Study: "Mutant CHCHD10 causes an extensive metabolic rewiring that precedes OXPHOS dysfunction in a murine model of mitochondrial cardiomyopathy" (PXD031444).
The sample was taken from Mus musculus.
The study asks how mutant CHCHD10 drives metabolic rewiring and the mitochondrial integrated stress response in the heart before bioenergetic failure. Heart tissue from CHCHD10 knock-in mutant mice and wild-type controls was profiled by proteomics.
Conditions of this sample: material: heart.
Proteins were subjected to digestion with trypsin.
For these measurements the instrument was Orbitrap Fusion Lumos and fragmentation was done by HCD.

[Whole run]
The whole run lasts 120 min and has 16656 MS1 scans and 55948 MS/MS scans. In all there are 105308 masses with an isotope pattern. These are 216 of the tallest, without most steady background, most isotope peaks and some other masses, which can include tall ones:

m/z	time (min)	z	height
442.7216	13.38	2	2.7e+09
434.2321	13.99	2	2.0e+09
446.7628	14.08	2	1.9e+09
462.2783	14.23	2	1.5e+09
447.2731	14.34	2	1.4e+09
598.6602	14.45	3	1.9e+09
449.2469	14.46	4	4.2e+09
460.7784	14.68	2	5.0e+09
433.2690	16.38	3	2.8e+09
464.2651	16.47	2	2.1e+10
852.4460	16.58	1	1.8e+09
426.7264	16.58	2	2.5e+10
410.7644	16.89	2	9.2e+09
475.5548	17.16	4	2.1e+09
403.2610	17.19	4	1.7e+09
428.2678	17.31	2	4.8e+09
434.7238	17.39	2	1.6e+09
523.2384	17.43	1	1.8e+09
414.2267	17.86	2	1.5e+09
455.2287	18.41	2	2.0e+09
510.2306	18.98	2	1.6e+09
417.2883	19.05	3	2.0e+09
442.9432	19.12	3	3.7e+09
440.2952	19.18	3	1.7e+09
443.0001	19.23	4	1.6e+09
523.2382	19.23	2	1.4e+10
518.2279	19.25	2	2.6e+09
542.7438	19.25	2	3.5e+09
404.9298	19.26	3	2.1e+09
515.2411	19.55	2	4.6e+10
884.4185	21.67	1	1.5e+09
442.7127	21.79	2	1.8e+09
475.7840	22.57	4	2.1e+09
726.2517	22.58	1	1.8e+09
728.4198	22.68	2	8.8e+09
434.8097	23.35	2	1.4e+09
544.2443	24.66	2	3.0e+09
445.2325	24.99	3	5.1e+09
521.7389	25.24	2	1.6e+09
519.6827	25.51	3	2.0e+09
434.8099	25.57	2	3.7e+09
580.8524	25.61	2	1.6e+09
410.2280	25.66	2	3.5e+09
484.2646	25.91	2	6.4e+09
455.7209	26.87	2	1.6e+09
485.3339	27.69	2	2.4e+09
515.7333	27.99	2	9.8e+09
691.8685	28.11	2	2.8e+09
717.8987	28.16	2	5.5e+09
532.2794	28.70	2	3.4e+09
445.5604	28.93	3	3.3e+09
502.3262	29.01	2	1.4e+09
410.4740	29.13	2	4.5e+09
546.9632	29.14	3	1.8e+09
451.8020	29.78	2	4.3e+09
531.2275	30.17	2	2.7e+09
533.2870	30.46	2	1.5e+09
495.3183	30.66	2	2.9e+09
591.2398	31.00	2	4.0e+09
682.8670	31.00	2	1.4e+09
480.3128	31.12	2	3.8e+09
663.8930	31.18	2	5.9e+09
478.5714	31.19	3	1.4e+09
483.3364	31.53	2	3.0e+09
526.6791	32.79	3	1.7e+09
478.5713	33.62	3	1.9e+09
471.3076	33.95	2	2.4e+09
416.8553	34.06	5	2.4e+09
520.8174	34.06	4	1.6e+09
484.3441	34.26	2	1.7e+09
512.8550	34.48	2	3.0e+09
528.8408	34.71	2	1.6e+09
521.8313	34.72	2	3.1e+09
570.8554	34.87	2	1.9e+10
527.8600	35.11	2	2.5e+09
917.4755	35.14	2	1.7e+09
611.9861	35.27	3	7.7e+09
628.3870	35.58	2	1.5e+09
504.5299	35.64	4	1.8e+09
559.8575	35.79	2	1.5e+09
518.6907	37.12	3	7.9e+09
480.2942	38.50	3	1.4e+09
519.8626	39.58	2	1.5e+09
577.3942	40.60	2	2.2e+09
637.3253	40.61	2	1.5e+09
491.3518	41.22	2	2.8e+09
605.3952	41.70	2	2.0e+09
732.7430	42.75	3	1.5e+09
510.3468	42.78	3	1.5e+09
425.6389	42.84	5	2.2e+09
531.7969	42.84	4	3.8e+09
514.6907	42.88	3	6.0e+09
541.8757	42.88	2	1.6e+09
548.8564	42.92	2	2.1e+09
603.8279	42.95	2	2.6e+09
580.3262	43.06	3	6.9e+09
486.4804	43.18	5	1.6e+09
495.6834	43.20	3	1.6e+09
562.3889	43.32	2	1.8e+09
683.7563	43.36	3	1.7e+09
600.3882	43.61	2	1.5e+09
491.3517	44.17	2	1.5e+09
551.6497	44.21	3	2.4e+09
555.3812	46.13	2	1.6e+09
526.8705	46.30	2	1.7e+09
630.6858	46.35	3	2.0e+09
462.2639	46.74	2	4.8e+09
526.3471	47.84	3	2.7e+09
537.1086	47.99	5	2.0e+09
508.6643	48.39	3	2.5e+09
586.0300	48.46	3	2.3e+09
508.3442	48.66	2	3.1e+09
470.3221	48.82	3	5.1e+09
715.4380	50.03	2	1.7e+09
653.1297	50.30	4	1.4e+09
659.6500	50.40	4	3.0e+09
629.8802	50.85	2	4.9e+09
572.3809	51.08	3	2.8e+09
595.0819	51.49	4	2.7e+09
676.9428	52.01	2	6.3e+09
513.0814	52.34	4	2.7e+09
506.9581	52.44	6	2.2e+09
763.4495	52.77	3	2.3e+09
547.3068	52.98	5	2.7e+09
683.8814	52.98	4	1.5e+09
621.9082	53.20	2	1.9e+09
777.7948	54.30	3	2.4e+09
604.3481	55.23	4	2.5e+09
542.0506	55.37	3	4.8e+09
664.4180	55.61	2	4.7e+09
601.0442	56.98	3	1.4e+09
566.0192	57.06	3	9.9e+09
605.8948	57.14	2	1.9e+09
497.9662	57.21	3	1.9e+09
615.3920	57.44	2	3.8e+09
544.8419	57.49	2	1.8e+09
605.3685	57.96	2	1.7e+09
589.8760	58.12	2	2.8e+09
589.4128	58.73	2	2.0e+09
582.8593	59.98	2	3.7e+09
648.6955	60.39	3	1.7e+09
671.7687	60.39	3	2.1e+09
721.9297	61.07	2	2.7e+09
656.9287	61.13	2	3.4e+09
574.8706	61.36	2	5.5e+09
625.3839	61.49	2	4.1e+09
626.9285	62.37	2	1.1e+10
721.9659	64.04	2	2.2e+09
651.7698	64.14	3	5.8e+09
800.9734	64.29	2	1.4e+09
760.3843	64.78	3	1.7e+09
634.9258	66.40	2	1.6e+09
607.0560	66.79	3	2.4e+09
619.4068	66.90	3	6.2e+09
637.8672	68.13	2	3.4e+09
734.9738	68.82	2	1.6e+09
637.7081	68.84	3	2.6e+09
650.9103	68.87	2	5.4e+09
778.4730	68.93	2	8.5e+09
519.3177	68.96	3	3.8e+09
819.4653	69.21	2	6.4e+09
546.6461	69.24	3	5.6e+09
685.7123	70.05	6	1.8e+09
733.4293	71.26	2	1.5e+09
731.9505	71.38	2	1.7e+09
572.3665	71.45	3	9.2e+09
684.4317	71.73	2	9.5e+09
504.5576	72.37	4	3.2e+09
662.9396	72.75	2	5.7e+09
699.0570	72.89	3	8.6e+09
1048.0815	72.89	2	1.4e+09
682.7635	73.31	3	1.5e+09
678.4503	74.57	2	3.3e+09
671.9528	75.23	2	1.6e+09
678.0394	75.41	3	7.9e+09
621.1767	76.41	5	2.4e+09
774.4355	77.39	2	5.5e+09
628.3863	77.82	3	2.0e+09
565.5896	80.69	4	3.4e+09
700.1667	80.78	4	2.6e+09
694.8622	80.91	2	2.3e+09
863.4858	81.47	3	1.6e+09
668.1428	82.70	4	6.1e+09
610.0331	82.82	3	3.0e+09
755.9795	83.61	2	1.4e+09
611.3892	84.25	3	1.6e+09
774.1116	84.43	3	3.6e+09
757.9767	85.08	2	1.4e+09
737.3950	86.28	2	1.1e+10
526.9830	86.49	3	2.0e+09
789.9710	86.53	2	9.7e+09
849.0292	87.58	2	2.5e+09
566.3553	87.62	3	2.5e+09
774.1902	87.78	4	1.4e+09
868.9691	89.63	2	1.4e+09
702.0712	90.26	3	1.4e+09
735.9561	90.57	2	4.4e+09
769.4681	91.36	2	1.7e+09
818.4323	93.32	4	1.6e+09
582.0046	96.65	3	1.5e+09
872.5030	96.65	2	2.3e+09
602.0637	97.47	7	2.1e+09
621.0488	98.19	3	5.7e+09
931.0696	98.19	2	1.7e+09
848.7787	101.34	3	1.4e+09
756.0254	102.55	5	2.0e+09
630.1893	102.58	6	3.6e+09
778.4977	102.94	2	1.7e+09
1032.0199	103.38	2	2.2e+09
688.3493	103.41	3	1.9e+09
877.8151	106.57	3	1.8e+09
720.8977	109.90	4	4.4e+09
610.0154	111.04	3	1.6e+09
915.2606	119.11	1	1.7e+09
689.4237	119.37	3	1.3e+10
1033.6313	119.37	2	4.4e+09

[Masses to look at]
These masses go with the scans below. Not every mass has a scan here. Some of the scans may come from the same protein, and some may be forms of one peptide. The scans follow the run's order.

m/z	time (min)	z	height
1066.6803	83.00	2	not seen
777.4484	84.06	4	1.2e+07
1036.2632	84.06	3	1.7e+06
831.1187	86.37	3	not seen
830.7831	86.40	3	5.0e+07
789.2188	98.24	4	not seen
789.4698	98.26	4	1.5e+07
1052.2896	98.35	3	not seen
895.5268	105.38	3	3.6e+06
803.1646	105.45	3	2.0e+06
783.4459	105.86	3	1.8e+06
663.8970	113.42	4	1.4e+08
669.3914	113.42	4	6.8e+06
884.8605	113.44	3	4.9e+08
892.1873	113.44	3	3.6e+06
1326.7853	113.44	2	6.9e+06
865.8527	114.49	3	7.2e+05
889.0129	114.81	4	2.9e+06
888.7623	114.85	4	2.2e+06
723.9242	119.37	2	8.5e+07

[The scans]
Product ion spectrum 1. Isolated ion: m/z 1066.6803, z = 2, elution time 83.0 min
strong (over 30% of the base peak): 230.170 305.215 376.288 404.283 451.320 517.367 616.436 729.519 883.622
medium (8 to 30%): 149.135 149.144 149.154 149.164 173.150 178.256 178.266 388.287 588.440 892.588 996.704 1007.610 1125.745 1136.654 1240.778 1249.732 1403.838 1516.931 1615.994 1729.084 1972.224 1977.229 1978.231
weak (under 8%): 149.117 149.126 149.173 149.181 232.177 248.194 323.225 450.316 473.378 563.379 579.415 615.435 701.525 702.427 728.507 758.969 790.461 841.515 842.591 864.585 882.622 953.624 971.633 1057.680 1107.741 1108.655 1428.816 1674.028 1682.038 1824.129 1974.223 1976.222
Peak identities: y(1) = 451.320 | y(2) = 883.622 | y(3) = 996.704 | y(4) = 1125.745 | y(5) = 1240.778 | y(6) = 1403.838 | y(6)++ = 702.427 | y(7) = 1516.931 | y(7)++ = 758.969 | y(8) = 1615.994 | y(9) = 1729.084 | b(1) = 404.283 | b(2) = 517.367 | b(3) = 616.436 | b(4) = 729.519 | b(5) = 892.588 | b(6) = 1007.610 | b(7) = 1136.654 | b(8) = 1249.732 | b(9) = 1682.038 | b(9)++ = 841.515 | y(4)-H2O = 1107.741 | a(1) = 376.288 | a(3) = 588.440 | a(4) = 701.525 | a(5) = 864.585 | a(7) = 1108.655 | p-H2O++ = 1057.680 | int. DEIK[TMTpro] = 790.461 | tag ion = 305.215
Peptide call: [TMTpro]-VLVLYDEIK[TMTpro]K[TMTpro] (0.99)

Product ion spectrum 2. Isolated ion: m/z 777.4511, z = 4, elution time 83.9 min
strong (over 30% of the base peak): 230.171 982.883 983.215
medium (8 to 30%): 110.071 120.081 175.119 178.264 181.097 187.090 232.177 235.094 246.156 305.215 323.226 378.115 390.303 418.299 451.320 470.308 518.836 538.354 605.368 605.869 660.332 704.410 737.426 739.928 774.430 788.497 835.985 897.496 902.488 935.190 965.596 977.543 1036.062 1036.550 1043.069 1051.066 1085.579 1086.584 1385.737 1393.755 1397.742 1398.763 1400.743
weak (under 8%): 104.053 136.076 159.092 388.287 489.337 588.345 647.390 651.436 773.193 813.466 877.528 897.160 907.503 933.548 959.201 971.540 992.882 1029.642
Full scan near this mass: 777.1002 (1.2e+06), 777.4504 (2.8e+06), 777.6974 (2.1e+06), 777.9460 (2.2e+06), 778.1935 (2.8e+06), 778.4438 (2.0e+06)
Peak identities: y(1) = 175.119 | y(5) = 588.345 | y(6) = 774.430 | y(8) = 902.488 | y(13)++ = 907.503 | y(15)++ = 971.540 | y(16)++ = 1036.062 | y(19)+++ = 897.160 | b(1) = 418.299 | b(2) = 489.337 | b(4)++ = 518.836 | b(7)++ = 647.390 | b(8)++ = 704.410 | b(9)++ = 739.928 | b(10)++ = 813.466 | a(1) = 390.303 | p-NH3++++ = 773.193 | imm F = 120.081 | imm W = 159.092 | tag ion = 305.215 | y(19)+++ isotope = 897.496
Peptide call: [TMTpro]-IAK[TMTpro]DEGANAFFK[TMTpro]GAWSNVLR (0.99)

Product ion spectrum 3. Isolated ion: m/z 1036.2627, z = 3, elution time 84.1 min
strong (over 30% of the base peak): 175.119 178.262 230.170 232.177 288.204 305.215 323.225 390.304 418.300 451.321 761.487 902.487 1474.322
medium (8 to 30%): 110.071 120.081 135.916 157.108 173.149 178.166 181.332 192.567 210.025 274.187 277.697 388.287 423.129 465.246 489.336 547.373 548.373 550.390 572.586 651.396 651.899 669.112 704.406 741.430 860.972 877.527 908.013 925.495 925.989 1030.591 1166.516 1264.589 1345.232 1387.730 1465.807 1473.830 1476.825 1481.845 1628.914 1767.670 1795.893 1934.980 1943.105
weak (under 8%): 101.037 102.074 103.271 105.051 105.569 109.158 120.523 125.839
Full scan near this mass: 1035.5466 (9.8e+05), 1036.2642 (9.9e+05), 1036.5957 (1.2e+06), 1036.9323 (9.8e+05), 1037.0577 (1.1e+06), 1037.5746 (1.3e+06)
The same neutral mass as scan 2, in a different charge state and at about the same time. Shared peaks include that scan's b(1), b(2), b(8)++, y(1) and y(8).
Peak identities: y(1) = 175.119 | y(2) = 288.204 | y(8) = 902.487 | y(10) = 1481.845 | y(10)++ = 741.430 | y(11) = 1628.914 | y(19)++ = 1345.232 | b(1) = 418.300 | b(2) = 489.336 | b(8)++ = 704.406 | y(1)-H2O = 157.108 | a(1) = 390.304 | p-NH3+++ = 1030.591 | imm F = 120.081 | tag ion = 305.215
Peptide call: [TMTpro]-IAK[TMTpro]DEGANAFFK[TMTpro]GAWSNVLR (0.90)

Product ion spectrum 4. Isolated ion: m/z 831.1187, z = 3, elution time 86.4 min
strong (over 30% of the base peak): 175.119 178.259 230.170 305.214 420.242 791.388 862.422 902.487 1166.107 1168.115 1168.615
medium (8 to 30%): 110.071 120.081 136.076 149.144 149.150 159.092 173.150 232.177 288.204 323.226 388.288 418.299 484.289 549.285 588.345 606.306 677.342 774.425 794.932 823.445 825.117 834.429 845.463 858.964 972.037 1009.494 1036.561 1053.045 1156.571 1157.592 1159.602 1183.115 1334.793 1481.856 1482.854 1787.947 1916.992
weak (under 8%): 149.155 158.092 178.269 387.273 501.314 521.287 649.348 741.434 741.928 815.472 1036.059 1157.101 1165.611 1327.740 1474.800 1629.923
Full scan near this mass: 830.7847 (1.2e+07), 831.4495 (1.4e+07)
Peak identities: y(1) = 175.119 | y(2) = 288.204 | y(3) = 387.273 | y(4) = 501.314 | y(5) = 588.345 | y(6) = 774.425 | y(7) = 845.463 | y(8) = 902.487 | y(9) = 1334.793 | y(10) = 1481.856 | y(10)++ = 741.434 | y(16)++ = 1036.059 | b(1) = 420.242 | b(2) = 549.285 | b(3) = 606.306 | b(4) = 677.342 | b(5) = 791.388 | b(6) = 862.422 | b(7) = 1009.494 | b(8) = 1156.571 | b(9)++ = 794.932 | b(10)++ = 823.445 | b(11)++ = 858.964 | y(1)-NH3 = 158.092 | y(4)-NH3 = 484.289 | a(2) = 521.287 | a(4) = 649.348 | a(6) = 834.429 | p-NH3+++ = 825.117 | imm F = 120.081 | imm W = 159.092 | tag ion = 305.214 | y(16)++ isotope = 1036.561 | y(10) isotope = 1482.854
Peptide call: [TMTpro]-DEGANAFFK[TMTpro]GAWSNVLR isolated at M+1 (0.99)

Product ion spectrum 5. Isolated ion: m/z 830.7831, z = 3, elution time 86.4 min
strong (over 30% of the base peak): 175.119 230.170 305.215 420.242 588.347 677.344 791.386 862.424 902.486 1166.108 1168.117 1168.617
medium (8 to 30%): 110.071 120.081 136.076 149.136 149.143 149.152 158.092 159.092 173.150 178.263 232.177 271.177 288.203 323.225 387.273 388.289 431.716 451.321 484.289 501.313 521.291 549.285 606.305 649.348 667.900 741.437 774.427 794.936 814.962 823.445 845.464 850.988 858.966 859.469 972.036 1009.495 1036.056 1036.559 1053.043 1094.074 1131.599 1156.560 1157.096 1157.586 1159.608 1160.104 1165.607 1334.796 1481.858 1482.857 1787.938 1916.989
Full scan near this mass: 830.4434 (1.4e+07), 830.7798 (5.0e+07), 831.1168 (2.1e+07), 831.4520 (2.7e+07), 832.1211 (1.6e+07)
Relative to scan 3, this peptide measures about 616.44 Da lighter. The peaks in common include that scan's y(1), y(2), y(8), y(10) and y(10)++.
Peak identities: y(1) = 175.119 | y(2) = 288.203 | y(3) = 387.273 | y(4) = 501.313 | y(5) = 588.347 | y(6) = 774.427 | y(7) = 845.464 | y(8) = 902.486 | y(9) = 1334.796 | y(9)++ = 667.900 | y(10) = 1481.858 | y(10)++ = 741.437 | y(11)++ = 814.962 | y(16)++ = 1036.056 | b(1) = 420.242 | b(2) = 549.285 | b(3) = 606.305 | b(4) = 677.344 | b(5) = 791.386 | b(6) = 862.424 | b(7) = 1009.495 | b(8) = 1156.560 | b(9)++ = 794.936 | b(10)++ = 823.445 | b(11)++ = 858.966 | y(1)-NH3 = 158.092 | y(2)-NH3 = 271.177 | y(4)-NH3 = 484.289 | a(2) = 521.291 | a(4) = 649.348 | imm F = 120.081 | imm W = 159.092 | tag ion = 305.215 | b(11)++ isotope = 859.469 | y(10) isotope = 1482.857
Peptide call: [TMTpro]-DEGANAFFK[TMTpro]GAWSNVLR (0.99)

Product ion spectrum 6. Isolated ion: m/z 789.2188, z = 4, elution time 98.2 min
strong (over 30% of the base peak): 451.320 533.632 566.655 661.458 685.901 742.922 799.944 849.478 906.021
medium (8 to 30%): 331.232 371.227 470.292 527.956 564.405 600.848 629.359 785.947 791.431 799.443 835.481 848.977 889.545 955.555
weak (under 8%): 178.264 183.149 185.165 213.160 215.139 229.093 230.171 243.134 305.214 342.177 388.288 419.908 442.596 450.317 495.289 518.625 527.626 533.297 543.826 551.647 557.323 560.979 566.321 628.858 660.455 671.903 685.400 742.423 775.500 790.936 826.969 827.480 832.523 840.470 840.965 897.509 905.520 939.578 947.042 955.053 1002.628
Peak identities: y(1) = 451.320 | y(2) = 564.405 | y(3) = 661.458 | y(3)++ = 331.232 | y(4) = 775.500 | y(5) = 832.523 | y(6) = 889.545 | y(7) = 1002.628 | b(3) = 939.578 | b(3)++ = 470.292 | b(4)++ = 543.826 | b(5)++ = 600.848 | b(6)++ = 629.359 | b(7)++ = 685.901 | b(8)++ = 742.922 | b(9)++ = 799.944 | b(10)++ = 849.478 | b(11)++ = 906.021 | b(12)++ = 955.555 | b(9)-H2O++ = 790.936 | b(9)-NH3++ = 791.431 | b(10)-H2O++ = 840.470 | b(10)-NH3++ = 840.965 | b(11)-NH3++ = 897.509 | b(12)-NH3++ = 947.042 | int. VL-CO = 185.165 | int. VL = 213.160 | int. IE-CO = 215.139 | int. NN = 229.093 | int. IE = 243.134 | int. LNN = 342.177 | tag ion = 305.214
Peptide call: [TMTpro]-K[TMTpro]SDFNGLNNVLVIELGGNPLK[TMTpro] (0.99)

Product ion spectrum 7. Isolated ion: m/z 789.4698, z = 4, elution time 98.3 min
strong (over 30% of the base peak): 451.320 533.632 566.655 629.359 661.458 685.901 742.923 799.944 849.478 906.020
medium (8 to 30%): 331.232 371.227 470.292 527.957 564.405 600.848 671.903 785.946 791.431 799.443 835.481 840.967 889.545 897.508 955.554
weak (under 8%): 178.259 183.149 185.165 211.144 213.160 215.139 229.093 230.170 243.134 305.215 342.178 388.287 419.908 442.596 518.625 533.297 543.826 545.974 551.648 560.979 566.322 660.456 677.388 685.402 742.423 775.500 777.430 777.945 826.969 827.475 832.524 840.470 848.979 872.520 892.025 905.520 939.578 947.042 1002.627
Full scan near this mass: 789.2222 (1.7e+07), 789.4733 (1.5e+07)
Peak identities: y(1) = 451.320 | y(2) = 564.405 | y(3) = 661.458 | y(3)++ = 331.232 | y(4) = 775.500 | y(5) = 832.524 | y(6) = 889.545 | y(7) = 1002.627 | b(3) = 939.578 | b(3)++ = 470.292 | b(4)++ = 543.826 | b(5)++ = 600.848 | b(6)++ = 629.359 | b(7)++ = 685.901 | b(8)++ = 742.923 | b(9)++ = 799.944 | b(10)++ = 849.478 | b(11)++ = 906.020 | b(12)++ = 955.554 | y(6)-NH3 = 872.520 | b(7)-NH3++ = 677.388 | b(9)-NH3++ = 791.431 | b(10)-H2O++ = 840.470 | b(10)-NH3++ = 840.967 | b(11)-NH3++ = 897.508 | b(12)-NH3++ = 947.042 | int. PL-CO = 183.149 | int. VL-CO = 185.165 | int. PL = 211.144 | int. VL = 213.160 | int. IE-CO = 215.139 | int. NN = 229.093 | int. IE = 243.134 | int. LNN = 342.178 | tag ion = 305.215
Peptide call: [TMTpro]-K[TMTpro]SDFNGLNNVLVIELGGNPLK[TMTpro] isolated at M+1 (0.99)

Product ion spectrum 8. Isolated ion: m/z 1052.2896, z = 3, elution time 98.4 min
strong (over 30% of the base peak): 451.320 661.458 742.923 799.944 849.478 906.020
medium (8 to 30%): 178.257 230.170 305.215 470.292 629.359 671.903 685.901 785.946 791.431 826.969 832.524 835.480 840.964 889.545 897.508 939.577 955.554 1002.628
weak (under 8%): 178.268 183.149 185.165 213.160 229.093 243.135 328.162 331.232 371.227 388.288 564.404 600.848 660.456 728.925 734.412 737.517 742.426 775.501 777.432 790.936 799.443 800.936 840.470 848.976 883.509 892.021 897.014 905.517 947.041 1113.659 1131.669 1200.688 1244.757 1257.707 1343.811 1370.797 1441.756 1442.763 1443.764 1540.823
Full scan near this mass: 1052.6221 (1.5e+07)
Peak identities: y(1) = 451.320 | y(2) = 564.404 | y(3) = 661.458 | y(3)++ = 331.232 | y(4) = 775.501 | y(5) = 832.524 | y(6) = 889.545 | y(7) = 1002.628 | y(8) = 1131.669 | y(9) = 1244.757 | b(1) = 737.517 | b(3) = 939.577 | b(3)++ = 470.292 | b(5) = 1200.688 | b(5)++ = 600.848 | b(6) = 1257.707 | b(6)++ = 629.359 | b(7) = 1370.797 | b(7)++ = 685.901 | b(8)++ = 742.923 | b(9)++ = 799.944 | b(10)++ = 849.478 | b(11)++ = 906.020 | b(12)++ = 955.554 | y(8)-H2O = 1113.659 | b(8)-NH3++ = 734.412 | b(9)-H2O++ = 790.936 | b(9)-NH3++ = 791.431 | b(10)-H2O++ = 840.470 | b(10)-NH3++ = 840.964 | b(11)-H2O++ = 897.014 | b(11)-NH3++ = 897.508 | b(12)-NH3++ = 947.041 | int. VL-CO = 185.165 | int. VL = 213.160 | int. NN = 229.093 | int. IE = 243.135 | int. NNV = 328.162 | tag ion = 305.215
Peptide call: [TMTpro]-K[TMTpro]SDFNGLNNVLVIELGGNPLK[TMTpro] isolated at M+1 (0.99)

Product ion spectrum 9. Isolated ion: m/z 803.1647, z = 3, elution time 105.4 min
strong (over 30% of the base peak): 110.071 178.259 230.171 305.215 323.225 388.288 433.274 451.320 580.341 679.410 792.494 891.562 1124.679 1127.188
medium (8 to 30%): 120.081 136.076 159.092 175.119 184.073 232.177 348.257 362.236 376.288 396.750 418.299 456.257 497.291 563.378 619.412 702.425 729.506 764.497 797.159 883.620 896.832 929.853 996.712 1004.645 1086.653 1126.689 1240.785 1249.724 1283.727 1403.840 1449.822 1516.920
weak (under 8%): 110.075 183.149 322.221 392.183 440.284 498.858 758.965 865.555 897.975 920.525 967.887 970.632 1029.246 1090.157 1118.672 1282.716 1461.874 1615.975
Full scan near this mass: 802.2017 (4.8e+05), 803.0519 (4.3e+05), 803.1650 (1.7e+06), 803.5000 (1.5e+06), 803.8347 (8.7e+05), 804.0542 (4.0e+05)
Relative to scan 1, the neutral mass is about 275.13 Da heavier. Shared peaks include scan 1's y(1), y(2), y(3), y(5), y(6), y(6)++, y(7) and y(7)++. Moved by the same mass: scan 1's b(1) to 679.410 (b(4) here), b(2) to 792.494 (b(5) here), b(3) to 891.562 (b(6) here), b(4) to 1004.645 (b(7) here).
Peak identities: y(1) = 451.320 | y(2) = 883.620 | y(3) = 996.712 | y(3)++ = 498.858 | y(4)++ = 563.378 | y(5) = 1240.785 | y(6) = 1403.840 | y(6)++ = 702.425 | y(7) = 1516.920 | y(7)++ = 758.965 | b(1) = 362.236 | b(2) = 433.274 | b(3) = 580.341 | b(4) = 679.410 | b(5) = 792.494 | b(6) = 891.562 | b(7) = 1004.645 | a(5) = 764.497 | p-H2O+++ = 797.159 | int. LYD = 392.183 | imm F = 120.081 | imm Y = 136.076 | tag ion = 305.215
Peptide call: [TMTpro]-GAFVLVLYDEIK[TMTpro]K[TMTpro] (0.99)

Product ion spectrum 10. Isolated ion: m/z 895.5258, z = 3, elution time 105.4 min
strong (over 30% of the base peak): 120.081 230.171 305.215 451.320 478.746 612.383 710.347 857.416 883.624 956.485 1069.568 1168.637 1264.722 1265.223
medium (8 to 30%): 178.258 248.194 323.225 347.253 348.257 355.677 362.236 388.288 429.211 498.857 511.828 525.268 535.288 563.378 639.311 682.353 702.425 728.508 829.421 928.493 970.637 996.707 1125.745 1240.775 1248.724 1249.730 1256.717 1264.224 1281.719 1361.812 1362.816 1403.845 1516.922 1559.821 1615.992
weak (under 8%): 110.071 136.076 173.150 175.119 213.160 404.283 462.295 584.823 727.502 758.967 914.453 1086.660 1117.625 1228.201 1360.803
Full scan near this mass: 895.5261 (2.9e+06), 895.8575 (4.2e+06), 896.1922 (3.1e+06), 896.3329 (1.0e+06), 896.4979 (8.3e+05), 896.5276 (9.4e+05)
Compared with scan 9, this peptide measures about 277.08 Da heavier. Shared peaks include that scan's y(3), y(3)++, y(4)++, y(5), y(6), y(6)++, y(7) and y(7)++. Moved by the same mass: that scan's b(2) to 710.347 (b(5) here), b(3) to 857.416 (b(6) here), b(4) to 956.485 (b(7) here), b(5) to 1069.568 (b(8) here), b(6) to 1168.637 (b(9) here).
Peak identities: y(1) = 451.320 | y(2) = 883.624 | y(3) = 996.707 | y(3)++ = 498.857 | y(4) = 1125.745 | y(4)++ = 563.378 | y(5) = 1240.775 | y(6) = 1403.845 | y(6)++ = 702.425 | y(7) = 1516.922 | y(7)++ = 758.967 | y(8) = 1615.992 | b(1) = 362.236 | b(2) = 525.268 | b(4) = 639.311 | b(5) = 710.347 | b(6) = 857.416 | b(7) = 956.485 | b(8) = 1069.568 | b(9) = 1168.637 | b(10) = 1281.719 | b(12) = 1559.821 | b(15)++ = 1117.625 | y(5)-NH3++ = 612.383 | a(5) = 682.353 | a(6) = 829.421 | a(7) = 928.493 | int. VL = 213.160 | imm F = 120.081 | imm Y = 136.076 | tag ion = 305.215
Peptide call: [TMTpro]-GM[Dioxidation]GGAFVLVLYDEIK[TMTpro]K[TMTpro] (0.90)

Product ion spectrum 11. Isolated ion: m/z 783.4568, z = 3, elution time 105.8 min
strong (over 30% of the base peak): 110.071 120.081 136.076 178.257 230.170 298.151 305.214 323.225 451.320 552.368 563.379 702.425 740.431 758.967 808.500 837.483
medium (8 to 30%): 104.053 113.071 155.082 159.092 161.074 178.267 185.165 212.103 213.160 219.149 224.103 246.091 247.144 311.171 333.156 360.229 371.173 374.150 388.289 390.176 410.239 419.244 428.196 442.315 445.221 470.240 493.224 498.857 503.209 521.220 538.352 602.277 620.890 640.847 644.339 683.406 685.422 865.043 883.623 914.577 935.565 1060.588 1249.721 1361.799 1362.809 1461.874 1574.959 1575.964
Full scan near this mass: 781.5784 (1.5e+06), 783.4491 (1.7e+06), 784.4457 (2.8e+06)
Relative to scan 9, the neutral mass is about 59.12 Da lighter. The peaks in common include that scan's y(1), y(2), y(3)++, y(4)++, y(6)++ and y(7)++. Moved by the same mass: that scan's b(2) to 374.150 (b(5) here), b(3) to 521.220 (b(6) here).
Peak identities: y(1) = 451.320 | y(2) = 883.623 | y(2)++ = 442.315 | y(3)++ = 498.857 | y(4)++ = 563.379 | y(5)++ = 620.890 | y(6)++ = 702.425 | y(7)++ = 758.967 | y(8)++ = 808.500 | y(9)++ = 865.043 | y(10)++ = 914.577 | b(3) = 246.091 | b(5) = 374.150 | b(6) = 521.220 | b(6)-H2O = 503.209 | b(7)-H2O = 602.277 | a(2) = 161.074 | a(6) = 493.224 | int. GGAF = 333.156 | int. FVL = 360.229 | imm M = 104.053 | imm F = 120.081 | imm Y = 136.076 | tag ion = 305.214
Peptide call: GMGGAFVLVLYDEIK[TMTpro]K[TMTpro] (0.99)

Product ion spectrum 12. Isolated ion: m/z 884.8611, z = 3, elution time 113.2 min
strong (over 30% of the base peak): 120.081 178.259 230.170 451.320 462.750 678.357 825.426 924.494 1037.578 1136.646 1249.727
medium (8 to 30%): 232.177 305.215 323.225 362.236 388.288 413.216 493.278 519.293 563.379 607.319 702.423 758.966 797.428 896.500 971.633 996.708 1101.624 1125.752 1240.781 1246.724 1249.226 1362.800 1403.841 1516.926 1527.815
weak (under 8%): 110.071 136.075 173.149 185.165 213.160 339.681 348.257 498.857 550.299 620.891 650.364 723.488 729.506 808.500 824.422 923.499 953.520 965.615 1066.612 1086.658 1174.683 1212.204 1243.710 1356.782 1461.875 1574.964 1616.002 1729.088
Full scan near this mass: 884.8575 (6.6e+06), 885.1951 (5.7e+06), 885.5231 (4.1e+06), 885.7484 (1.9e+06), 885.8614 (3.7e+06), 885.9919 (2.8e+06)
Against scan 11, the neutral mass is about 304.21 Da heavier. Recurring here: that scan's y(1), y(3)++, y(4)++, y(5)++, y(6)++, y(7)++ and y(8)++. Shifted by that mass: scan 11's b(3) to 550.299, b(5) to 678.357, b(6) to 825.426.
Peak identities: y(1) = 451.320 | y(3) = 996.708 | y(3)++ = 498.857 | y(4) = 1125.752 | y(4)++ = 563.379 | y(5) = 1240.781 | y(5)++ = 620.891 | y(6) = 1403.841 | y(6)++ = 702.423 | y(7) = 1516.926 | y(7)++ = 758.966 | y(8) = 1616.002 | y(8)++ = 808.500 | y(9) = 1729.088 | b(1) = 362.236 | b(2) = 493.278 | b(3) = 550.299 | b(4) = 607.319 | b(5) = 678.357 | b(6) = 825.426 | b(7) = 924.494 | b(8) = 1037.578 | b(9) = 1136.646 | b(10) = 1249.727 | b(12) = 1527.815 | b(15)++ = 1101.624 | a(5) = 650.364 | a(6) = 797.428 | a(7) = 896.500 | int. VL-CO = 185.165 | int. VL = 213.160 | imm F = 120.081 | imm Y = 136.075 | tag ion = 305.215
Peptide call: [TMTpro]-GMGGAFVLVLYDEIK[TMTpro]K[TMTpro] (0.99)

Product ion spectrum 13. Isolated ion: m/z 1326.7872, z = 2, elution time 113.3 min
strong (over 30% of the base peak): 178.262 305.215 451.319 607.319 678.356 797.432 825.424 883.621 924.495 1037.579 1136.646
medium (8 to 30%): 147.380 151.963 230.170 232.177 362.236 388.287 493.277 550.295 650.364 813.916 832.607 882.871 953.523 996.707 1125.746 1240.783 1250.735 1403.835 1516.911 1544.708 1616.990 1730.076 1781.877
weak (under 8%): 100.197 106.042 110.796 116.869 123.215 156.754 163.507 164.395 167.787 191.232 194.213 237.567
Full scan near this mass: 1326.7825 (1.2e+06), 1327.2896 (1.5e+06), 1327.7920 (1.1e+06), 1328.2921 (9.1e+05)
Same neutral mass as scan 12, in a different charge state and at about the same time. Recurring here: scan 12's b(8), b(9), y(1), y(3), y(4), y(5), y(6) and y(7).
Peak identities: y(1) = 451.319 | y(2) = 883.621 | y(3) = 996.707 | y(4) = 1125.746 | y(5) = 1240.783 | y(6) = 1403.835 | y(7) = 1516.911 | b(1) = 362.236 | b(2) = 493.277 | b(3) = 550.295 | b(4) = 607.319 | b(5) = 678.356 | b(6) = 825.424 | b(7) = 924.495 | b(8) = 1037.579 | b(9) = 1136.646 | a(5) = 650.364 | a(6) = 797.432 | tag ion = 305.215
Peptide call: [TMTpro]-GMGGAFVLVLYDEIK[TMTpro]K[TMTpro] (0.99)

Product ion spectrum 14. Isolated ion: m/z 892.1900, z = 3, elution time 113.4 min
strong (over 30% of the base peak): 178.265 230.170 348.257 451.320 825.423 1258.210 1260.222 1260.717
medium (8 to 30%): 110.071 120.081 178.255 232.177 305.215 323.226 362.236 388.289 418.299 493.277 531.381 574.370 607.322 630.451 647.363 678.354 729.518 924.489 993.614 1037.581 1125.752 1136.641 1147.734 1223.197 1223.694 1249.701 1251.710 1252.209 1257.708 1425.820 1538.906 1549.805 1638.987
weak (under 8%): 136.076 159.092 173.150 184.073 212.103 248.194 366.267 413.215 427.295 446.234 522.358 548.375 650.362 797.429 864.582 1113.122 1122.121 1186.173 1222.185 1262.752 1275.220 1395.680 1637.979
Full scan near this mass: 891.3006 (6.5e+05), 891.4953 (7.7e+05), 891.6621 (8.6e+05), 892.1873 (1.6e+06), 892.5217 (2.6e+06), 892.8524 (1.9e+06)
Against scan 12, the neutral mass is about 21.99 Da heavier. The peaks in common include scan 12's b(4), b(5), b(6), b(7), b(8), b(9), y(1) and y(4). Shifted by that mass: scan 12's b(12) to 1549.805, y(5) to 1262.752, y(6) to 1425.820, y(7) to 1538.906, y(8) to 1637.979.
Peak identities: y(1) = 451.320 | y(4) = 1125.752 | y(5) = 1262.752 | y(6) = 1425.820 | y(7) = 1538.906 | y(8) = 1637.979 | b(1) = 362.236 | b(2) = 493.277 | b(4) = 607.322 | b(5) = 678.354 | b(6) = 825.423 | b(7) = 924.489 | b(8) = 1037.581 | b(9) = 1136.641 | b(12) = 1549.805 | a(5) = 650.362 | a(6) = 797.429 | imm F = 120.081 | imm Y = 136.076 | tag ion = 305.215 | y(8) isotope = 1638.987
Peptide call: [TMTpro]-GMGGAFVLVLYDEIK[TMTpro]K[TMTpro] plus a sodium ion in place of a proton (+21.982 Da), site not determined (0.90)

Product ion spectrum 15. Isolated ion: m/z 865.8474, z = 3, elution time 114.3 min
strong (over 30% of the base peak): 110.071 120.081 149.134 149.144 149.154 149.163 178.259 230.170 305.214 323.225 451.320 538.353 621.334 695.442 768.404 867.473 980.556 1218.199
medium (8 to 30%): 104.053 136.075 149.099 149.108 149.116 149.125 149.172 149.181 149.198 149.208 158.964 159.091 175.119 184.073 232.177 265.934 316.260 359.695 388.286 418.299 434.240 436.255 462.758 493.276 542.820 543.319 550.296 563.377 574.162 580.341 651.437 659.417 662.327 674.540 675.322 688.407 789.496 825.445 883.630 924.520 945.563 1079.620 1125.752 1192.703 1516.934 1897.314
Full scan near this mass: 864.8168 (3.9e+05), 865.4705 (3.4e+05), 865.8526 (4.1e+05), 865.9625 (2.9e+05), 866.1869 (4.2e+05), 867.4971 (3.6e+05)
Relative to scan 13, this peptide measures about 57.04 Da lighter. Shared peaks include that scan's y(1), y(2), y(4) and y(7). Moved by the same mass: that scan's b(7) to 867.473 (b(6) here), b(8) to 980.556 (b(7) here), b(9) to 1079.620 (b(8) here).
Peak identities: y(1) = 451.320 | y(2) = 883.630 | y(4) = 1125.752 | y(4)++ = 563.377 | y(7) = 1516.934 | b(1) = 436.255 | b(2) = 493.276 | b(3) = 550.296 | b(4) = 621.334 | b(5) = 768.404 | b(6) = 867.473 | b(7) = 980.556 | b(8) = 1079.620 | b(9) = 1192.703 | imm M = 104.053 | imm F = 120.081 | imm Y = 136.075 | tag ion = 305.214
Peptide call: [TMTpro]-MGGAFVLVLYDEIK[TMTpro]K[TMTpro] (0.90)

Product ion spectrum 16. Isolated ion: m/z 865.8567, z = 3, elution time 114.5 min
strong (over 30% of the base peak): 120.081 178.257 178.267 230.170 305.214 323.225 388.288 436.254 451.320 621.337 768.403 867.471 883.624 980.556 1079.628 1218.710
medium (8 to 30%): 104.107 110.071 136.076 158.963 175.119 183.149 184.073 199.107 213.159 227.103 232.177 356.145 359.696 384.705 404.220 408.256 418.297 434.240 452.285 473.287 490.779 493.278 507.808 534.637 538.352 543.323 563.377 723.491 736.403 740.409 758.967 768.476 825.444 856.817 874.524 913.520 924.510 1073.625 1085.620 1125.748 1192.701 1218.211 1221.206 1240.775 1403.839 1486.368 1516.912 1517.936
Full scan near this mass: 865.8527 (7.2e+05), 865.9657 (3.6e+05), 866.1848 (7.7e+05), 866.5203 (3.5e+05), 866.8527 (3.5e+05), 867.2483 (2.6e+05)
Same precursor as scan 15 and at about the same time. Shared peaks include scan 15's b(7), b(8), b(9), y(1), y(2), y(4), y(4)++ and y(7).
Peak identities: y(1) = 451.320 | y(2) = 883.624 | y(4) = 1125.748 | y(4)++ = 563.377 | y(5) = 1240.775 | y(6) = 1403.839 | y(7) = 1516.912 | y(7)++ = 758.967 | b(1) = 436.254 | b(2) = 493.278 | b(4) = 621.337 | b(5) = 768.403 | b(6) = 867.471 | b(7) = 980.556 | b(8) = 1079.628 | b(9) = 1192.701 | a(1) = 408.256 | a(5) = 740.409 | int. VL = 213.159 | imm F = 120.081 | imm Y = 136.076 | tag ion = 305.214
Peptide call: [TMTpro]-MGGAFVLVLYDEIK[TMTpro]K[TMTpro] (0.99)

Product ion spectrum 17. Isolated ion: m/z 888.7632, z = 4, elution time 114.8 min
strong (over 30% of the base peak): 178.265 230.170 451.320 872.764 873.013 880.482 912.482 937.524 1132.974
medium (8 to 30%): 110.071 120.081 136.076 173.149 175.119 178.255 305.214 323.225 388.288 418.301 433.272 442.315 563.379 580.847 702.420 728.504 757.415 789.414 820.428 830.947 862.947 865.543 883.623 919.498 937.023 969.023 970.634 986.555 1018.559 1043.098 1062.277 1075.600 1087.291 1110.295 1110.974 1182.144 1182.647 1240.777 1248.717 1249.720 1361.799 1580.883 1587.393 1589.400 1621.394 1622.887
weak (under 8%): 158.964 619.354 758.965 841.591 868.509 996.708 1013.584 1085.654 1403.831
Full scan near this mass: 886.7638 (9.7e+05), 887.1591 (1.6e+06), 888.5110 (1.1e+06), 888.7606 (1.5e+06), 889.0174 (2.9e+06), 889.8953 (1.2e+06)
Against scan 12, this peptide measures about 899.46 Da heavier. The peaks in common include scan 12's y(1), y(3), y(4)++, y(5), y(6), y(6)++ and y(7)++.
Peak identities: y(1) = 451.320 | y(2) = 883.623 | y(2)++ = 442.315 | y(3) = 996.708 | y(4)++ = 563.379 | y(5) = 1240.777 | y(6) = 1403.831 | y(6)++ = 702.420 | y(7)++ = 758.965 | b(2) = 433.272 | b(3) = 619.354 | b(5) = 820.428 | b(6) = 919.498 | b(13)++ = 789.414 | b(14)++ = 862.947 | b(15)++ = 912.482 | b(16)++ = 969.023 | b(17)++ = 1018.559 | y(23)-NH3++ = 1587.393 | p-CH4SO++++ = 872.764 | imm F = 120.081 | imm Y = 136.076 | tag ion = 305.214 | p-CH4SO++++ isotope = 873.013
Peptide call: [TMTpro]-GAWSNVLRGM[Oxidation]GGAFVLVLYDEIK[TMTpro]K[TMTpro] (0.99)

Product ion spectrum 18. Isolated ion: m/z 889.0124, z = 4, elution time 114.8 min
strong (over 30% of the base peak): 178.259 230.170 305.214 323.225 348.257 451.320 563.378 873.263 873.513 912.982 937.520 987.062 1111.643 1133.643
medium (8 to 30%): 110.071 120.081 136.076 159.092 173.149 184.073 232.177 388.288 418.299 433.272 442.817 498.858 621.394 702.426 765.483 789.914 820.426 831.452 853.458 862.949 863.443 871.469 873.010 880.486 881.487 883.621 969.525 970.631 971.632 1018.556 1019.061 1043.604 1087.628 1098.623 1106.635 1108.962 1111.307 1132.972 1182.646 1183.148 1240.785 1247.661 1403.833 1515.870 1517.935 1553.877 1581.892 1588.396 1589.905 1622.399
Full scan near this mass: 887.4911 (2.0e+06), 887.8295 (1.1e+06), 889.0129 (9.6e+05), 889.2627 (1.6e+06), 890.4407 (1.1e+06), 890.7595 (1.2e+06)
Compared with scan 17, the neutral mass is about 1.00 Da heavier. The peaks in common include scan 17's b(2), y(1), y(2), y(4)++, y(5), y(6) and y(6)++. Moved by the same mass, divided by the ion's charge: that scan's b(13)++ to 789.914, b(14)++ to 863.443, b(15)++ to 912.982, b(16)++ to 969.525, b(17)++ to 1019.061.
Peak identities: y(1) = 451.320 | y(2) = 883.621 | y(3)++ = 498.858 | y(4)++ = 563.378 | y(5) = 1240.785 | y(6) = 1403.833 | y(6)++ = 702.426 | b(2) = 433.272 | b(13)++ = 789.914 | b(14)++ = 863.443 | b(15)++ = 912.982 | b(16)++ = 969.525 | b(17)++ = 1019.061 | p-CH4SO++++ = 873.010 | imm F = 120.081 | imm Y = 136.076 | imm W = 159.092 | tag ion = 305.214
Peptide call: [TMTpro]-GAWSN[Deamidated]VLRGM[Oxidation]GGAFVLVLYDEIK[TMTpro]K[TMTpro] (0.60) or [TMTpro]-GAWSNVLRGM[Oxidation]GGAFVLVLYDEIK[TMTpro]K[TMTpro] isolated at M+1 (0.10)

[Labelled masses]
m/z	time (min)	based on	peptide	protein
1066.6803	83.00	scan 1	[TMTpro]-VLVLYDEIK[TMTpro]K[TMTpro]	Slc25a4 (or a close relative)
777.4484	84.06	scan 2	[TMTpro]-IAK[TMTpro]DEGANAFFK[TMTpro]GAWSNVLR	Slc25a4
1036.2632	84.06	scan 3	[TMTpro]-IAK[TMTpro]DEGANAFFK[TMTpro]GAWSNVLR	Slc25a4
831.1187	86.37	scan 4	[TMTpro]-DEGANAFFK[TMTpro]GAWSNVLR isolated at M+1	Slc25a4
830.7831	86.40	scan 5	[TMTpro]-DEGANAFFK[TMTpro]GAWSNVLR	Slc25a4
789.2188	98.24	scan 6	[TMTpro]-K[TMTpro]SDFNGLNNVLVIELGGNPLK[TMTpro]	Dcn
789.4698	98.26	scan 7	[TMTpro]-K[TMTpro]SDFNGLNNVLVIELGGNPLK[TMTpro] isolated at M+1	Dcn
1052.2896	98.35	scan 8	[TMTpro]-K[TMTpro]SDFNGLNNVLVIELGGNPLK[TMTpro] isolated at M+1	Dcn
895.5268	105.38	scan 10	[TMTpro]-GM[Dioxidation]GGAFVLVLYDEIK[TMTpro]K[TMTpro]	Slc25a4 (or a close relative)
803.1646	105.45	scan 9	[TMTpro]-GAFVLVLYDEIK[TMTpro]K[TMTpro]	Slc25a4 (or a close relative)
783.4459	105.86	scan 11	GMGGAFVLVLYDEIK[TMTpro]K[TMTpro]	Slc25a4 (or a close relative)
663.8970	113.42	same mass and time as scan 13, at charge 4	[TMTpro]-GMGGAFVLVLYDEIK[TMTpro]K[TMTpro]	Slc25a4 (or a close relative)
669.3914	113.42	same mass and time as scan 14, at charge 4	[TMTpro]-GMGGAFVLVLYDEIK[TMTpro]K[TMTpro] with a sodium ion in place of a proton (+21.982 Da); the site is not settled	Slc25a4 (or a close relative)
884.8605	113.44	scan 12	[TMTpro]-GMGGAFVLVLYDEIK[TMTpro]K[TMTpro]	Slc25a4 (or a close relative)
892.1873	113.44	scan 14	[TMTpro]-GMGGAFVLVLYDEIK[TMTpro]K[TMTpro] with a sodium ion in place of a proton (+21.982 Da) (unlocalised)	Slc25a4 (or a close relative)
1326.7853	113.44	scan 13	[TMTpro]-GMGGAFVLVLYDEIK[TMTpro]K[TMTpro]	Slc25a4 (or a close relative)
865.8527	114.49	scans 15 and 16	[TMTpro]-MGGAFVLVLYDEIK[TMTpro]K[TMTpro]	Slc25a4 (or a close relative)
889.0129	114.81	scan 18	[TMTpro]-GAWSN[Deamidated]VLRGM[Oxidation]GGAFVLVLYDEIK[TMTpro]K[TMTpro] (uncertain)	Slc25a4 (or a close relative), if the peptide is right
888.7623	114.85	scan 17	[TMTpro]-GAWSNVLRGM[Oxidation]GGAFVLVLYDEIK[TMTpro]K[TMTpro]	Slc25a4 (or a close relative)
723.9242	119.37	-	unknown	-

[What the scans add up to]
- Scans 1, 2, 3, 4, 5, 9, 10, 11, 12, 13, 14, 15, 16 and 17: 7 peptides of ADP/ATP translocase 1 (Slc25a4, P48962). These scans cover residues 261-296 of its 298 residues. 5 of the peptides could also come from a close relative. Scan 18 may belong here too.